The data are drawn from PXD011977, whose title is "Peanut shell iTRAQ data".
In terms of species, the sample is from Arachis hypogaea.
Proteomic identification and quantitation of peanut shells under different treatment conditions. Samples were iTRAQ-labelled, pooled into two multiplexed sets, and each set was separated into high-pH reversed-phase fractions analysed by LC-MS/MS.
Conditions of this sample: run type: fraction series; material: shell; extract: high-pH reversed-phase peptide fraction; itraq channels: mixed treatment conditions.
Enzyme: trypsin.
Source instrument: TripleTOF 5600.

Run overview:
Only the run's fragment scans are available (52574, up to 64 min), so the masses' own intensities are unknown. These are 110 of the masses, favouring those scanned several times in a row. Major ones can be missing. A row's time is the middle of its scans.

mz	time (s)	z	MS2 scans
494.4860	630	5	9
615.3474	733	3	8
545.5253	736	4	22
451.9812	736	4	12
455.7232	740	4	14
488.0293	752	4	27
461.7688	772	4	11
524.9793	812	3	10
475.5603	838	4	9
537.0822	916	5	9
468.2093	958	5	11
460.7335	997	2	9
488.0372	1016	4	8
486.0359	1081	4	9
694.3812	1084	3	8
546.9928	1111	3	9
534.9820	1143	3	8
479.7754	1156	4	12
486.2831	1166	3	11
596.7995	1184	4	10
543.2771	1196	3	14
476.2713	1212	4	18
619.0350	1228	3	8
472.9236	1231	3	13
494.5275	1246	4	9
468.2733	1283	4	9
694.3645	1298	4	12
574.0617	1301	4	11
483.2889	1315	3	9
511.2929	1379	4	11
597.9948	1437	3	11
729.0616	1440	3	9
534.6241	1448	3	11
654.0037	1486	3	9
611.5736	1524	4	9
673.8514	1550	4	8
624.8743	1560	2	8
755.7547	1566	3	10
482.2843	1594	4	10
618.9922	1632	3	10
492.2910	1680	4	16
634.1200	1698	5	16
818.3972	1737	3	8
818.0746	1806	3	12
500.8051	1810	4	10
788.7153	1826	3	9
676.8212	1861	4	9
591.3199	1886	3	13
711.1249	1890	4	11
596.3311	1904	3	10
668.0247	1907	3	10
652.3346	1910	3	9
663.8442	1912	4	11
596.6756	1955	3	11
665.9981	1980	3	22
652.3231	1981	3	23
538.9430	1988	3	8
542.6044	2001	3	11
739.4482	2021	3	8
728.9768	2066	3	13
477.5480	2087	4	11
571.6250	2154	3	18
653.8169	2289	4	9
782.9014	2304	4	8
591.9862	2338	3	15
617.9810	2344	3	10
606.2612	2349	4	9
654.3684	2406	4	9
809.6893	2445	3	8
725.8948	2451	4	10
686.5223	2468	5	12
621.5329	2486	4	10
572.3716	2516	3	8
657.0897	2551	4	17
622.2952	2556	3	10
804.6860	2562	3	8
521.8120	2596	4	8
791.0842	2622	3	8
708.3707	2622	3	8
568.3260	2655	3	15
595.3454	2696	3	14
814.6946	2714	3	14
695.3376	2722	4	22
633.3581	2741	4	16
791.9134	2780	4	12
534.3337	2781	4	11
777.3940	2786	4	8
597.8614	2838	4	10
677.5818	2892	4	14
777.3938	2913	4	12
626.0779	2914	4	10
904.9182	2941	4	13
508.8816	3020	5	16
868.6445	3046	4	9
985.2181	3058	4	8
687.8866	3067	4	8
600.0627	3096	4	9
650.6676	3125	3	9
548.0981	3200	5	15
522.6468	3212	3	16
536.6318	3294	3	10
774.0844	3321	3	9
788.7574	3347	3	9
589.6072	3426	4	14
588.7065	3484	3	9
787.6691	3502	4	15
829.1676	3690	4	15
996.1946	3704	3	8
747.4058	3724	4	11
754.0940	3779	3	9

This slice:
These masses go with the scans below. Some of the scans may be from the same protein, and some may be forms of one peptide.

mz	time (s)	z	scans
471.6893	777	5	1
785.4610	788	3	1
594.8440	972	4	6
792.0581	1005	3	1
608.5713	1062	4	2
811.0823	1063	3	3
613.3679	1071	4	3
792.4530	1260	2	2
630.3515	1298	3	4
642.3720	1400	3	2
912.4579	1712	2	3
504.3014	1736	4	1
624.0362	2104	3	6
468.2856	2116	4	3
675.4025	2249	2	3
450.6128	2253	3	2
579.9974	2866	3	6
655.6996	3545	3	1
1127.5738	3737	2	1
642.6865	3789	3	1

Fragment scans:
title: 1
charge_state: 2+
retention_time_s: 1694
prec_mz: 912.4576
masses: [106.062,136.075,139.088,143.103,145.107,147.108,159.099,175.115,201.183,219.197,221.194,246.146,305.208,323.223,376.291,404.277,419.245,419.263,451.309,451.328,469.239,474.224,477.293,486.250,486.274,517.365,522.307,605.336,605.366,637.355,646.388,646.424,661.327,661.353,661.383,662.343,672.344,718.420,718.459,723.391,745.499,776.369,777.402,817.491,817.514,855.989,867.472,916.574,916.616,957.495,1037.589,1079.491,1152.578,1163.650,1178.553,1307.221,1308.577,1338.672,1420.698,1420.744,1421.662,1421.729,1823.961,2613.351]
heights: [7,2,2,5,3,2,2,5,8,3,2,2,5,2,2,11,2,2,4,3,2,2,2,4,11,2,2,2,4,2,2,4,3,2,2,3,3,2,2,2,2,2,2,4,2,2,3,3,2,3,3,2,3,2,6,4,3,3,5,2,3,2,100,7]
Fragment ions: y4 486.274, y6 672.344, b1 419.263, b2 605.336, b4 867.472, b6 1037.589, b7 1152.578, b9 1338.672, y4-NH3 469.239, imm. Y 136.075
Top candidate: [+304.2054]-NWYVGLN[+0.9840]ADPVDR, 40% or anything else, 60%

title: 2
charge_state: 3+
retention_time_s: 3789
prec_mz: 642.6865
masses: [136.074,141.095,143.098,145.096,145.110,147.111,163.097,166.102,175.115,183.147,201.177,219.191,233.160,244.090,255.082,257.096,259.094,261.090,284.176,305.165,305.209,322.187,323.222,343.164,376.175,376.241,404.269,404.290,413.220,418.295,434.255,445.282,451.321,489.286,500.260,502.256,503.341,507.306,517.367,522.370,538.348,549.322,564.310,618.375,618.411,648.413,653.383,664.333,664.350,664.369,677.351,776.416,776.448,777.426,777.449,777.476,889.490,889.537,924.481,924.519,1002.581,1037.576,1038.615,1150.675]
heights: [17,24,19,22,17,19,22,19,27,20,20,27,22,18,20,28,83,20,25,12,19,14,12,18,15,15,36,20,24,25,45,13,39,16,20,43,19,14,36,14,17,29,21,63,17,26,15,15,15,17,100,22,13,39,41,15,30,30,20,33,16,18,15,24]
Fragment ions: y2 322.187, y4 549.322, y5 664.333, y6 777.426, y7 924.481, y8 1037.576, y9 1150.675, b1 434.255, b3 677.351, b4 776.416, b5 889.490, b6 1002.581, y2-NH3 305.165, QDV internal 343.164
Top candidate: [+304.2054]-EQDVLLFIDNIFR, 99%

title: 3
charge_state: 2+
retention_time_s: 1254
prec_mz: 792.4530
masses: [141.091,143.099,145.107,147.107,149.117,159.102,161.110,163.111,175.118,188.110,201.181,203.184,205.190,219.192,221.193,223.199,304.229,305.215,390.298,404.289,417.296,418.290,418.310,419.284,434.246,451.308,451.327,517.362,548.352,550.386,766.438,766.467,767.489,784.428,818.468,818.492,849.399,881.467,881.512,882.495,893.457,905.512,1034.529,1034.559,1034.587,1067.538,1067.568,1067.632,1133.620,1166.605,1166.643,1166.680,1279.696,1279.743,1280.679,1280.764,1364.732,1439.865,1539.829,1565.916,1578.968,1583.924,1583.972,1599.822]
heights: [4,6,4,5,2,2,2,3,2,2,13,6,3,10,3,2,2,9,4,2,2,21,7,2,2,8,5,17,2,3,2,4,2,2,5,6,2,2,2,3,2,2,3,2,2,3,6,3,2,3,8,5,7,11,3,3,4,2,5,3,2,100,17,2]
Fragment ions: y1 451.327, y2 550.386, y4 766.467, y6 1067.568, y7 1166.643, b1 418.290, b2 517.362, b4 818.468, b5 905.512, b6 1034.559, b7 1133.620, a1 390.298, parent 1583.924, whole tag 305.215
Top candidate: [+304.2054]-IVWDSEVK[+304.2054], 99%

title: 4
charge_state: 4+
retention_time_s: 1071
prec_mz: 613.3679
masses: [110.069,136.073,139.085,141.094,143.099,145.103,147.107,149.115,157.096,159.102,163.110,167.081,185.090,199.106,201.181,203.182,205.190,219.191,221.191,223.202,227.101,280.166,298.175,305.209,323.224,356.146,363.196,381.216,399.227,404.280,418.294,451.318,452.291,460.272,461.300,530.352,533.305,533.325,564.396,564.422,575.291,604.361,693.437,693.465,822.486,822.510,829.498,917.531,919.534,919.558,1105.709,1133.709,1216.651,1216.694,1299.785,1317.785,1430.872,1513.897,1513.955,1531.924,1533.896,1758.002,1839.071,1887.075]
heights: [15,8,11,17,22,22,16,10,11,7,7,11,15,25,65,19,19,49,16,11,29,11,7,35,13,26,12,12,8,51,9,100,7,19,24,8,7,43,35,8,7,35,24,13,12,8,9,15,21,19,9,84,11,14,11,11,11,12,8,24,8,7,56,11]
Fragment ions: y1 451.318, y2 564.396, y3 693.437, y4 822.486, y5 919.534, y5^2+ 460.272, b1 404.280, b2 533.325, b3 604.361, b5 1133.709, b7 1317.785, b8 1430.872, b9 1531.924, b11 1758.002, b12 1887.075, b7-H2O 1299.785, b9-H2O 1513.897, a5 1105.709, PSL-H2O internal 280.166, PSL internal 298.175, PEE internal 356.146, whole tag 305.209
Top candidate: [+304.2054]-VEAPK[+304.2054]PSLTPEELK[+304.2054], 99%

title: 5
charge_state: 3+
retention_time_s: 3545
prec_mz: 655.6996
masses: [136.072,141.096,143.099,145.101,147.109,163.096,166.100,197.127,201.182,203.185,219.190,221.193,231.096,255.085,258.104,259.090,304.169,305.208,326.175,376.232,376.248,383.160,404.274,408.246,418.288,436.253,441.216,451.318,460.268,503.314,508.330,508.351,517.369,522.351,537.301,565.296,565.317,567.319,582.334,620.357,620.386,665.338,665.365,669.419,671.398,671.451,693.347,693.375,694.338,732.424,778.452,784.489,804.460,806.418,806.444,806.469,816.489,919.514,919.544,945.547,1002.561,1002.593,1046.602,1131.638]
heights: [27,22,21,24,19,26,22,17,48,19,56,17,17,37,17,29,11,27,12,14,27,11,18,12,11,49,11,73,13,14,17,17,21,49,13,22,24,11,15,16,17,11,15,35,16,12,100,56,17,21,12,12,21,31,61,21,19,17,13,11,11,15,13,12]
Fragment ions: y1 451.318, y2 522.351, y3 669.419, y4 816.489, y5 945.547, y6 1046.602, b1 436.253, b2 565.296, b3 693.347, b4 806.444, b5 919.514, b6-H2O 1002.561, a2 537.301, a3 665.365
Top candidate: [+304.2054]-MEQIITEFFAK[+304.2054], 99%

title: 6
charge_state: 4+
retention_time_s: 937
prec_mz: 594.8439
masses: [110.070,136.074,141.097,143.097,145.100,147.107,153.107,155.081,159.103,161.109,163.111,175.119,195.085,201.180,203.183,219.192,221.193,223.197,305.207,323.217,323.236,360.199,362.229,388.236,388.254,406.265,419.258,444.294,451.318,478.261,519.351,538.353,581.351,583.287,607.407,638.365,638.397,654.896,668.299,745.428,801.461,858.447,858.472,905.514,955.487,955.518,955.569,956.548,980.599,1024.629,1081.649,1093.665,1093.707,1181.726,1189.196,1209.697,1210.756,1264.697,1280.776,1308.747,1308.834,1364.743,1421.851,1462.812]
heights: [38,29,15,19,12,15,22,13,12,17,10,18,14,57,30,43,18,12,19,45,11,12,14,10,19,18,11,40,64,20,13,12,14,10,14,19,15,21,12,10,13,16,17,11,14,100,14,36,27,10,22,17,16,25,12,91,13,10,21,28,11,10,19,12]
Fragment ions: no assignments
Top candidate: none found

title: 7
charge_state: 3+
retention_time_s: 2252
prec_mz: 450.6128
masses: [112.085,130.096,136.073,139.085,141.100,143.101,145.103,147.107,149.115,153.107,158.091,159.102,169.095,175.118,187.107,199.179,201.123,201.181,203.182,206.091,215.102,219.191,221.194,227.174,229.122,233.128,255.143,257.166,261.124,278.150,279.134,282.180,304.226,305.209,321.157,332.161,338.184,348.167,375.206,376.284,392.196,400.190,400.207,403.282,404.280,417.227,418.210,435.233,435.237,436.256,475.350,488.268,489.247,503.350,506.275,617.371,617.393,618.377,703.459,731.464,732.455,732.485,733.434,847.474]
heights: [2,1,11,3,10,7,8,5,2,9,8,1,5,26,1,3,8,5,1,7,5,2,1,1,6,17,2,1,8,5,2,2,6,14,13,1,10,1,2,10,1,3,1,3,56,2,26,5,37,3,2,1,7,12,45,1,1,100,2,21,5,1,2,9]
Fragment ions: y1 175.118, y2 338.184, y3 435.237, y4 506.275, y6 732.455, y7 847.474, b1 404.280, b2 503.350, b3 618.377, b4 731.464, y1-NH3 158.091, y2-NH3 321.157, y3-H2O 417.227, y3-NH3 418.210, y4-NH3 489.247, a1 376.284, a2 475.350, VD-CO internal 187.107, DL-CO internal 201.123, VD internal 215.102, LL internal 227.174, DL internal 229.122, PY-CO internal 233.128, PY internal 261.124, LAP internal 282.180, APY internal 332.161, imm. Y 136.073
Top candidate: [+304.2054]-VVDLLAPYR, 60% or [+304.2054]-VVDILAPYR, 35%

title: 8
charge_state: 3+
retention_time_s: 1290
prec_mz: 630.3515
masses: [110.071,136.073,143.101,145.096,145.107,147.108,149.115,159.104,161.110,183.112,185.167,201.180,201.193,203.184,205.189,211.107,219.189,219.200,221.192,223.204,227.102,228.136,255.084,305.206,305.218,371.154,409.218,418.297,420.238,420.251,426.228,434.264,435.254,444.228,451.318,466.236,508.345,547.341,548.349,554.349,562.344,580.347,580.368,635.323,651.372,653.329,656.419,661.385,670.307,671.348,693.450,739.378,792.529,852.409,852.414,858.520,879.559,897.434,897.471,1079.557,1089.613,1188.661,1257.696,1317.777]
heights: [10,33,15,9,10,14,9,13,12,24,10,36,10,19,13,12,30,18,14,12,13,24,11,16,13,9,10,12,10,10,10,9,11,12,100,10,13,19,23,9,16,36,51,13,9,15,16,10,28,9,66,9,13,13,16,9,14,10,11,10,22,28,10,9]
Fragment ions: y1 451.318, y2 580.368, y3 693.450, y4 792.529, y5 879.559, b2 228.136, b4 426.228, b7 671.348, b9 897.434, y2-H2O 562.344, b2-NH3 211.107, b4-NH3 409.218, b7-H2O 653.329, b11-H2O 1079.557, whole tag 305.218
Top candidate: INPTTSGPEISVLEK[+304.2054], 99%

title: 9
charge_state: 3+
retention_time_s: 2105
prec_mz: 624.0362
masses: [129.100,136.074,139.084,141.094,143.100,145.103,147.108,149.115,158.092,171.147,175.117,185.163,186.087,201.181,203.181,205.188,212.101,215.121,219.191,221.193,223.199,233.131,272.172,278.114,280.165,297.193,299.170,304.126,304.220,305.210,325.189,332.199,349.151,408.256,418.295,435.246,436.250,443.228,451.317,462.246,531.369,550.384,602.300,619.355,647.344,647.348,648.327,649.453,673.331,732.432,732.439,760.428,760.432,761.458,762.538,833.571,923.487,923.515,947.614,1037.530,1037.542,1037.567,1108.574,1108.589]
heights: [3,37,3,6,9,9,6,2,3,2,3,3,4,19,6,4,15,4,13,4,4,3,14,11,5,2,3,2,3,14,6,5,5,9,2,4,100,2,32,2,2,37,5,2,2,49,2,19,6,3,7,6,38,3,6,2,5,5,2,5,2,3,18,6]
Fragment ions: y1 451.317, y2 550.384, y3 649.453, y4 762.538, y5 833.571, y6 947.614, b1 436.250, b3 647.348, b4 760.432, b5 923.487, b6 1037.542, b7 1108.574, a1 408.256, a3 619.355, a4 732.432, NA-CO internal 158.092, NA internal 186.087, PN internal 212.101, YN internal 278.114, NAL internal 299.170, PNI internal 325.189, YNA internal 349.151, PNIYNA internal 673.331, imm. Y 136.074, whole tag 305.210
Top candidate: [+304.2054]-MPNIYNALVVK[+304.2054], 99%

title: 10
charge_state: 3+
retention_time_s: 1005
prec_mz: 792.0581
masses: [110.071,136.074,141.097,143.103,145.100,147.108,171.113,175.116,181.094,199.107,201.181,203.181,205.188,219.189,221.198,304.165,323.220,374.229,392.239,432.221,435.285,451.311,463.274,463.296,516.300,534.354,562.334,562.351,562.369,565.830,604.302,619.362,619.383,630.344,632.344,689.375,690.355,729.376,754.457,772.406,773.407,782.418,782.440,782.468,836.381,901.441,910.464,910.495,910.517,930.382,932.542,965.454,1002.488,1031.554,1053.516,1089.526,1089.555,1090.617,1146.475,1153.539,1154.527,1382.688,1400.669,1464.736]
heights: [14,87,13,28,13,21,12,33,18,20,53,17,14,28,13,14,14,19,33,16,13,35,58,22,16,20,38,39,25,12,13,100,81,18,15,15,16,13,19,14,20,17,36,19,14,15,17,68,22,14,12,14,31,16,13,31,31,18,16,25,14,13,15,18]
Fragment ions: y1 175.116, y2 304.165, y3 432.221, y5 632.344, y7 836.381, y8 965.454, b1 392.239, b2 463.274, b3 562.351, b4 619.362, b5 782.440, b6 910.495, y8-CH4SO 901.441, y9-CH4SO 1002.488, y10-CH4SO 1089.526, a2 435.285, a3 534.354, imm. Y 136.074
Top candidate: [+304.2054]-SAVGYQPTLSTEM[+15.9949]GSLQER, 99%

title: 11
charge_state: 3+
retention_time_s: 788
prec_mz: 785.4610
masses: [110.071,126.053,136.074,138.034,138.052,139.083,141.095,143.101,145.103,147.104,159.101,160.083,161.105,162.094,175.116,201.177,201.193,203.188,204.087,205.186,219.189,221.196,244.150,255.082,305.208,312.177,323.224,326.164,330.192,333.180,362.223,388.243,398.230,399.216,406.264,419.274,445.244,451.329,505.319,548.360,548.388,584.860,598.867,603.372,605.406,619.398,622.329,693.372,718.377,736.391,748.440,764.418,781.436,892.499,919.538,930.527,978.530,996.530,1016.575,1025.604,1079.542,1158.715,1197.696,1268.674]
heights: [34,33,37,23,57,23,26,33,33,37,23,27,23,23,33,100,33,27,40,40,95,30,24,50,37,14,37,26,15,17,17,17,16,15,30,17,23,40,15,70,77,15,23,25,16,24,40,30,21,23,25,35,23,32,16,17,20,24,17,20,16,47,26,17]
Fragment ions: y2 548.360, y3 619.398, y4 748.440, y8 1158.715, b1 406.264, b3 622.329, b4 693.372, b5 764.418, b6^2+ 598.867
Top candidate: [+304.2054]-TSEAAK[+304.2054]PISLEAPK[+304.2054], 99%

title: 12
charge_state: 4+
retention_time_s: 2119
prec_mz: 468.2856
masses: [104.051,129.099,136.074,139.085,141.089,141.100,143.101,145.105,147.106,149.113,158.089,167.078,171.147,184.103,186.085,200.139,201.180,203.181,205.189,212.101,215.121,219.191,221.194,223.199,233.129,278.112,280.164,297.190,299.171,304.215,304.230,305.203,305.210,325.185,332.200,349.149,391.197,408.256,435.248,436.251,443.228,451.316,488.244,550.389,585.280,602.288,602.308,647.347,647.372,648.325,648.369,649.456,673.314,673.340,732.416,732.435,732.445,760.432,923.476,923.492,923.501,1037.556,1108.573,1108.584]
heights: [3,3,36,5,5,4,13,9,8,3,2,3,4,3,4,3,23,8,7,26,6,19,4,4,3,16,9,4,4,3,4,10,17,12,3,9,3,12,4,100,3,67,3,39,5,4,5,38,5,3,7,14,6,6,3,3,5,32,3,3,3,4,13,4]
Same neutral mass as scan 9, at another charge and at about the same time. Shared peaks include scan 9's b1, b3, b4, b5, b7, y1, y2 and y3.
Fragment ions: y1 451.316, y2 550.389, y3 649.456, b1 436.251, b3 647.347, b4 760.432, b5 923.492, b7 1108.573, a1 408.256, a4 732.435, PN internal 212.101, YN internal 278.112, NAL internal 299.171, PNI internal 325.185, YNA internal 349.149, NIY internal 391.197, PNIYN internal 602.288, imm. M 104.051, imm. Y 136.074, whole tag 305.210
Top candidate: [+304.2054]-MPNIYNALVVK[+304.2054], 99%

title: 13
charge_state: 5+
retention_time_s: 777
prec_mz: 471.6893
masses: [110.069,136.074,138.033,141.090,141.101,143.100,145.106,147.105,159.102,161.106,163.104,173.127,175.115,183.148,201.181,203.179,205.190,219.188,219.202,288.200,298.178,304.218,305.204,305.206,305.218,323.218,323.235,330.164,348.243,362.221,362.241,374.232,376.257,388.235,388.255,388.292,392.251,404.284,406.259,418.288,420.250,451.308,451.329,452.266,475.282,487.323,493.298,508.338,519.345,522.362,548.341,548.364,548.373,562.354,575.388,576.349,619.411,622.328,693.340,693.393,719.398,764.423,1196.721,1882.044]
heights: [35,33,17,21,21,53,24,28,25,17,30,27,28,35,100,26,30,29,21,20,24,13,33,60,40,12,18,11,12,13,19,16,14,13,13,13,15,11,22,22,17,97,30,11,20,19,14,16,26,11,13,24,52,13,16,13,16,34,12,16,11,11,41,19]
Same neutral mass as scan 11, at another charge and at about the same time. Recurring here: that scan's b1, b3, b5, y2 and y3.
Fragment ions: y2 548.373, y3 619.411, b1 406.259, b2 493.298, b3 622.328, b5 764.423, b6 1196.721, b2-H2O 475.282
Top candidate: [+304.2054]-TSEAAK[+304.2054]PISLEAPK[+304.2054], 90%

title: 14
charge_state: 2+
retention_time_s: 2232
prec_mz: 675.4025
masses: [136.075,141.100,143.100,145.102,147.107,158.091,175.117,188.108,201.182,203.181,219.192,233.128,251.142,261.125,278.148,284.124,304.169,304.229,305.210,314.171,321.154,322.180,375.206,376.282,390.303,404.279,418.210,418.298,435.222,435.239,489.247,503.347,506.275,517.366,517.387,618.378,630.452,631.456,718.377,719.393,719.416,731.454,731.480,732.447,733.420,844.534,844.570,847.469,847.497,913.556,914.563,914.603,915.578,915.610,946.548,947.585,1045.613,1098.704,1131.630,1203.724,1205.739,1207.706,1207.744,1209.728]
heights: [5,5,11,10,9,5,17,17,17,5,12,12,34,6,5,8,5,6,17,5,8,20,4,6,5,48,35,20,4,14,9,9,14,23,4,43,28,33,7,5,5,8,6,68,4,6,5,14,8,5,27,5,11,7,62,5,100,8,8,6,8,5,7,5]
Fragment ions: y1 175.117, y3 435.239, y4 506.275, y6 732.447, y7 847.469, y8 946.548, b1 404.279, b2 503.347, b3 618.378, b4 731.454, b5 844.534, b6 915.578, y1-NH3 158.091, y2-NH3 321.154, y3-NH3 418.210, y4-NH3 489.247, a1 376.282, PY-CO internal 233.128, PY internal 261.125, imm. Y 136.075, whole tag 305.210
Top candidate: [+304.2054]-VVDLLAPYR, 60% or [+304.2054]-VVDILAPYR, 35%

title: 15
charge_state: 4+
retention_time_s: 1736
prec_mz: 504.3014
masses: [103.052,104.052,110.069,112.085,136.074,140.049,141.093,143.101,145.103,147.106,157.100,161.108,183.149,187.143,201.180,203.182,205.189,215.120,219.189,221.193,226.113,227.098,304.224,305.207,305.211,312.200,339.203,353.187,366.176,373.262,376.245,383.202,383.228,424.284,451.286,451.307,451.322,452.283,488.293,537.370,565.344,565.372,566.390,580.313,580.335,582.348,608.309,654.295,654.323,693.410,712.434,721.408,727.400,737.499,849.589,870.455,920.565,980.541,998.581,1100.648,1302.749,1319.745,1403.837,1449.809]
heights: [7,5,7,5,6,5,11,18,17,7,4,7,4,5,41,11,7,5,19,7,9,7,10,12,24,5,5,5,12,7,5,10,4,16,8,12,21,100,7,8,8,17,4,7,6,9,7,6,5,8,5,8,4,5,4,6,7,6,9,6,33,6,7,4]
Fragment ions: y1 451.322, y2 582.348, y6 920.565, y9 1302.749, y10 1449.809, b1 452.283, b2 565.372, b3 712.434, b9 1319.745, a1 424.284, a2 537.370, PGAL internal 339.203, PER internal 383.202, imm. M 104.052
Top candidate: [+304.2054]-FIFPERPGALMK[+304.2054], 99%

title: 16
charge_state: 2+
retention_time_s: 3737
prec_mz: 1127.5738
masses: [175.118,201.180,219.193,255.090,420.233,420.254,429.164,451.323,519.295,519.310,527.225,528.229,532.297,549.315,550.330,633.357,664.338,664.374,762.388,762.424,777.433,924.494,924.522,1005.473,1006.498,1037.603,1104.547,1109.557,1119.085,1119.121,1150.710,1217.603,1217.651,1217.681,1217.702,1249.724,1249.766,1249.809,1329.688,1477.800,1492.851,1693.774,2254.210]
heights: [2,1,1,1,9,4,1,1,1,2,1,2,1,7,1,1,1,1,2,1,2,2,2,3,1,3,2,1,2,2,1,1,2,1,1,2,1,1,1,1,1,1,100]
Relative to scan 2, the neutral mass is about 328.10 Da heavier. The peaks in common include scan 2's y4, y5, y6 and y7.
Fragment ions: y1 175.118, y4 549.315, y5 664.338, y6 777.433, y7 924.494, y8^2+ 519.295, y10 1249.724, b1 420.233, b2 519.310, b3 633.357, b4 762.388, b6 1005.473, b7 1104.547, b8 1217.651, b10 1477.800, y4-NH3 532.297, parent-NH3^2+ 1119.085, parent 2254.210
Top candidate: [+304.2054]-DVNEQDVLLFIDNIFR, 99%

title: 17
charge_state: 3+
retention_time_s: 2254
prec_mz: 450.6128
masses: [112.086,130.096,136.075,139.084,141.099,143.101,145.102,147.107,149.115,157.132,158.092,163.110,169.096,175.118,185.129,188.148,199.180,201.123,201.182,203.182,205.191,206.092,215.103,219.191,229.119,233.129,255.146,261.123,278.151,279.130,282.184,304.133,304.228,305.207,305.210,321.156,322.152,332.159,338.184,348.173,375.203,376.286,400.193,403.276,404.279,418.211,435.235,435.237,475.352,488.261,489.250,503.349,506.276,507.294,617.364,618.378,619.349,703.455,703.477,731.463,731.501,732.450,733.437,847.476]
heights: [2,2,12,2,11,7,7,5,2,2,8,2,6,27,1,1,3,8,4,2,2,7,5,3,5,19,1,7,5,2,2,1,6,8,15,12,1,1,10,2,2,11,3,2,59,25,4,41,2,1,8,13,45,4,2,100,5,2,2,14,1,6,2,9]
Fragment ions: y1 175.118, y2 338.184, y3 435.235, y4 506.276, y5 619.349, y6 732.450, y7 847.476, b1 404.279, b2 503.349, b3 618.378, b4 731.463, y1-NH3 158.092, y2-NH3 321.156, y3-NH3 418.211, y4-H2O 488.261, y4-NH3 489.250, a1 376.286, a2 475.352, AP internal 169.096, LA internal 185.129, DL-CO internal 201.123, VD internal 215.103, DL internal 229.119, PY-CO internal 233.129, PY internal 261.123, LAP internal 282.184, APY internal 332.159, imm. R-NH3 112.086, imm. Y 136.075
Top candidate: [+304.2054]-VVDLLAPYR, 60% or [+304.2054]-VVDILAPYR, 35%

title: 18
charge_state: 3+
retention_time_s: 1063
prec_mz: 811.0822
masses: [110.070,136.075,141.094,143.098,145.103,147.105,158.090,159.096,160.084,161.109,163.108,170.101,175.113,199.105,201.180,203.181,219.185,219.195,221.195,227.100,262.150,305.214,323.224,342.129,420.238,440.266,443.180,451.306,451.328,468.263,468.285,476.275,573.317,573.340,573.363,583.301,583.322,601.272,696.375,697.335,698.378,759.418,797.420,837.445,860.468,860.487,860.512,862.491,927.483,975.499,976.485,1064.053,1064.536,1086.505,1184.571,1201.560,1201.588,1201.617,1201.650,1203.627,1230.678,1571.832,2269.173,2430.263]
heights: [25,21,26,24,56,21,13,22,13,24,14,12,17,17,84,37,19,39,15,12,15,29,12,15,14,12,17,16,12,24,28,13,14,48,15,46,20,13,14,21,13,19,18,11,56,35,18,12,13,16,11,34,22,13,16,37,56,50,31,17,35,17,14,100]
Fragment ions: y2 262.150, y4 476.275, y5 573.340, y6 759.418, y7 860.468, y8 975.499, y10 1201.588, b1 468.285, b2 583.301, b3 697.335, b5 1230.678, b8 1571.832, y1-NH3 158.090, y9-H2O 1086.505, y10-NH3 1184.571, PED internal 342.129, PEDT internal 443.180, imm. Y 136.075, whole tag 305.214
Top candidate: [+304.2054]-YN[+0.9840]NTK[+304.2054]PEDTWPTISR, 95%

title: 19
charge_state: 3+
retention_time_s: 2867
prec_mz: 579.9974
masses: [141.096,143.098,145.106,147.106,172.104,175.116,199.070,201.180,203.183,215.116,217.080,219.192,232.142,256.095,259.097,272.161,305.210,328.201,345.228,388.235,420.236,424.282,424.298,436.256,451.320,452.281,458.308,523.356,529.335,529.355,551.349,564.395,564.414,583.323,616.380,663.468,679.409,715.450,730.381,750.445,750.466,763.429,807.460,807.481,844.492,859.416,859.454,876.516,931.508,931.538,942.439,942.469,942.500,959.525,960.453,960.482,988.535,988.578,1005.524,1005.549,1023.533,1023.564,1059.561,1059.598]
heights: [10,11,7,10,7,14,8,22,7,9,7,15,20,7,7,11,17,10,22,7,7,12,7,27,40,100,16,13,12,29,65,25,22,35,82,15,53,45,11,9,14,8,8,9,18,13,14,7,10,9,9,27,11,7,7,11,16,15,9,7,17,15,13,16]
Fragment ions: y1 175.116, y2 232.142, y3 345.228, y4 458.308, y5 529.355, y6 616.380, y7 715.450, y8 844.492, y9 931.508, y10 988.535, y11 1059.598, b1 452.281, b2 551.349, b3 679.409, b4 750.445, b5 807.460, b7 1023.533, y2-NH3 215.116, y3-NH3 328.201, b7-H2O 1005.524, a1 424.282, a2 523.356, SE-H2O internal 199.070, SE internal 217.080, SAL internal 272.161, whole tag 305.210
Top candidate: [+304.2054]-FVQAGSEVSALLGR, 99%

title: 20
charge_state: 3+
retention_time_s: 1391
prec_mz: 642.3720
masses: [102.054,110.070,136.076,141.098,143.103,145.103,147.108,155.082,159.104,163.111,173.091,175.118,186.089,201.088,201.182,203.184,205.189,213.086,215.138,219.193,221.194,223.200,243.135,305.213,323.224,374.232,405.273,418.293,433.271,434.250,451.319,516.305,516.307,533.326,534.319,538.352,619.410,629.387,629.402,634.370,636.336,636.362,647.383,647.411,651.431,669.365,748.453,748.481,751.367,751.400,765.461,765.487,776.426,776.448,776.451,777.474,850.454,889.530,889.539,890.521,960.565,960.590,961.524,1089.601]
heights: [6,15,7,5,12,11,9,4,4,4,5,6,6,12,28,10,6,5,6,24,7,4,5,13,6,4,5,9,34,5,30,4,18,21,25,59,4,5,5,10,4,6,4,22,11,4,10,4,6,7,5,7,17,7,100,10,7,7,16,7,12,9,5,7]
Fragment ions: y1 451.319, y2 538.352, y3 651.431, y4 765.487, b1 433.271, b2 534.319, b3 647.411, b4 776.448, b5 889.530, b6 960.565, b7 1089.601, y4-NH3 748.453, y4-H2O^2+ 374.232, b2-H2O 516.307, b3-H2O 629.387, a1 405.273, a3 619.410, parent-H2O^3+ 636.362, imm. E 102.054, whole tag 305.213
Top candidate: [+304.2054]-QTLEIAEANLSK[+304.2054], 99%

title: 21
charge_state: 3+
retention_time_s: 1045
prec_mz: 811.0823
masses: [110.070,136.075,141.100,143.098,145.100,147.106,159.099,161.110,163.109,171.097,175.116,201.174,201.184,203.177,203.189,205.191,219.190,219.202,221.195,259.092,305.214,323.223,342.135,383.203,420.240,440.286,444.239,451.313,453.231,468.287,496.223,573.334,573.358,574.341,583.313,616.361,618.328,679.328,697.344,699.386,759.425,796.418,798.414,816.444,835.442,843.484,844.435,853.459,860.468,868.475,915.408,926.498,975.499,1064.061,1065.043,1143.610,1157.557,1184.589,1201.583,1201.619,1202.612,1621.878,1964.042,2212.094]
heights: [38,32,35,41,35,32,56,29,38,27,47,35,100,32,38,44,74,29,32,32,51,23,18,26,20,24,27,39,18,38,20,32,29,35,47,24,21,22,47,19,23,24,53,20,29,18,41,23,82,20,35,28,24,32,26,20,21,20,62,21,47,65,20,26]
Same precursor as scan 18 and at about the same time. Recurring here: scan 18's b2, b3, y5, y6, y7, y8 and y10.
Fragment ions: y1 175.116, y5 573.334, y6 759.425, y7 860.468, y8 975.499, y10 1201.583, b2 583.313, b3 697.344, b3-H2O 679.328, a1 440.286, imm. Y 136.075, whole tag 305.214
Top candidate: [+304.2054]-YN[+0.9840]NTK[+304.2054]PEDTWPTISR, 90% or [+304.2054]-YNN[+0.9840]TK[+304.2054]PEDTWPTISR, 5%

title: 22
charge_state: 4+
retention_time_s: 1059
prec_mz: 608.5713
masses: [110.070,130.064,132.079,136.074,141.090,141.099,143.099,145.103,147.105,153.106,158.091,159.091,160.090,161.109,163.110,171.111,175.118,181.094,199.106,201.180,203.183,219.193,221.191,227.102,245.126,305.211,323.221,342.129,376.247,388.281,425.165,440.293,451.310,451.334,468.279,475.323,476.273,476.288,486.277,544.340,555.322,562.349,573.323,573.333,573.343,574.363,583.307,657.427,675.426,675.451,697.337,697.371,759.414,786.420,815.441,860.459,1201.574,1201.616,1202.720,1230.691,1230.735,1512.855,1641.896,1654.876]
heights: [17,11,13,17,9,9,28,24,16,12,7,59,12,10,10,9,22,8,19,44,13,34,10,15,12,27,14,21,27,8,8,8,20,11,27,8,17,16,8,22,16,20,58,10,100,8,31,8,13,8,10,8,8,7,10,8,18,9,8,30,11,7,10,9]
Same neutral mass as scan 21, in a different charge state and at about the same time. Recurring here: that scan's b2, b3, y1, y5, y6, y7 and y10.
Fragment ions: y1 175.118, y4 476.288, y5 573.333, y6 759.414, y7 860.459, y10 1201.574, b1 468.279, b2 583.307, b3 697.337, b5 1230.691, b8^2+ 786.420, y1-NH3 158.091, y2-NH3 245.126, y5-H2O 555.322, b9-H2O 1654.876, PED internal 342.129, imm. Y 136.074, imm. W 159.091, whole tag 305.211
Top candidate: [+304.2054]-YN[+0.9840]NTK[+304.2054]PEDTWPTISR, 90% or [+304.2054]-YNN[+0.9840]TK[+304.2054]PEDTWPTISR, 5%

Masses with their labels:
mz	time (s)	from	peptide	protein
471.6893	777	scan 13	[+304.2054]-TSEAAK[+304.2054]PISLEAPK[+304.2054]	UBA domain-containing protein (A0A444ZRV1)
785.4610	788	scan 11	[+304.2054]-TSEAAK[+304.2054]PISLEAPK[+304.2054]	UBA domain-containing protein (A0A444ZRV1)
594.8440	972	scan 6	unlabelled	-
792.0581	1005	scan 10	[+304.2054]-SAVGYQPTLSTEM[+15.9949]GSLQER	ATP synthase subunit beta, plastid (A0A445AGZ1)
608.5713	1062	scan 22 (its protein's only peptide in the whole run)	[+304.2054]-YN[+0.9840]NTK[+304.2054]PEDTWPTISR (site uncertain)	Uncharacterized protein (A0A445CYG4) (rests on one peptide)
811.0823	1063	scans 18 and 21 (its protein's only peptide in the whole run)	[+304.2054]-YN[+0.9840]NTK[+304.2054]PEDTWPTISR	Uncharacterized protein (A0A445CYG4) (rests on one peptide)
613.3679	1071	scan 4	[+304.2054]-VEAPK[+304.2054]PSLTPEELK[+304.2054]	UBA domain-containing protein (A0A444ZRV1)
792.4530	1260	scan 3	[+304.2054]-IVWDSEVK[+304.2054]	ATP synthase subunit beta, plastid (A0A445AGZ1)
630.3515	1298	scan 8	INPTTSGPEISVLEK[+304.2054]	ATP synthase subunit beta, plastid (A0A445AGZ1)
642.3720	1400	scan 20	[+304.2054]-QTLEIAEANLSK[+304.2054]	ATP synthase subunit beta, plastid (A0A445AGZ1)
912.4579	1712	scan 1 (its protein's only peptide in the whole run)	[+304.2054]-NWYVGLN[+0.9840]ADPVDR (only a guess)	DEX1 C-terminal domain-containing protein (A0A445AJY6), if the peptide is right (rests on one peptide)
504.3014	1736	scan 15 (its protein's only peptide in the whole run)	[+304.2054]-FIFPERPGALMK[+304.2054]	Threonine dehydratase (A0A445E735) (rests on one peptide)
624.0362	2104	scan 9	[+304.2054]-MPNIYNALVVK[+304.2054]	ATP synthase subunit beta, plastid (A0A445AGZ1)
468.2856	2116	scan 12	[+304.2054]-MPNIYNALVVK[+304.2054]	ATP synthase subunit beta, plastid (A0A445AGZ1)
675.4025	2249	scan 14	[+304.2054]-VVDLLAPYR (I or L uncertain)	ATP synthase subunit beta, plastid (A0A445AGZ1)
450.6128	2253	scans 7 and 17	[+304.2054]-VVDLLAPYR (I or L uncertain)	ATP synthase subunit beta, plastid (A0A445AGZ1)
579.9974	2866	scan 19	[+304.2054]-FVQAGSEVSALLGR	ATP synthase subunit beta, plastid (A0A445AGZ1)
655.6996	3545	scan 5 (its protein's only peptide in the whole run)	[+304.2054]-MEQIITEFFAK[+304.2054]	Autophagy-related protein 13 N-terminal domain-containing protein (A0A444ZXS1) (rests on one peptide)
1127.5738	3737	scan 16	[+304.2054]-DVNEQDVLLFIDNIFR	ATP synthase subunit beta, plastid (A0A445AGZ1)
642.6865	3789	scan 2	[+304.2054]-EQDVLLFIDNIFR	ATP synthase subunit beta, plastid (A0A445AGZ1)

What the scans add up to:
- Scans 2, 3, 7, 8, 9, 10, 12, 14, 16, 17, 19 and 20: 9 peptides of ATP synthase subunit beta, plastid (Ahy_B02g059665, A0A445AGZ1). These scans cover residues 3-17, 34-44, 149-157, 256-285, 288-306, 496-503 and 577-588 of its 617 residues.
- Scans 4, 11 and 13: 2 peptides of UBA domain-containing protein (Ahy_B03g061739, A0A444ZRV1). These scans cover residues 74-87 and 171-184 of its 416 residues.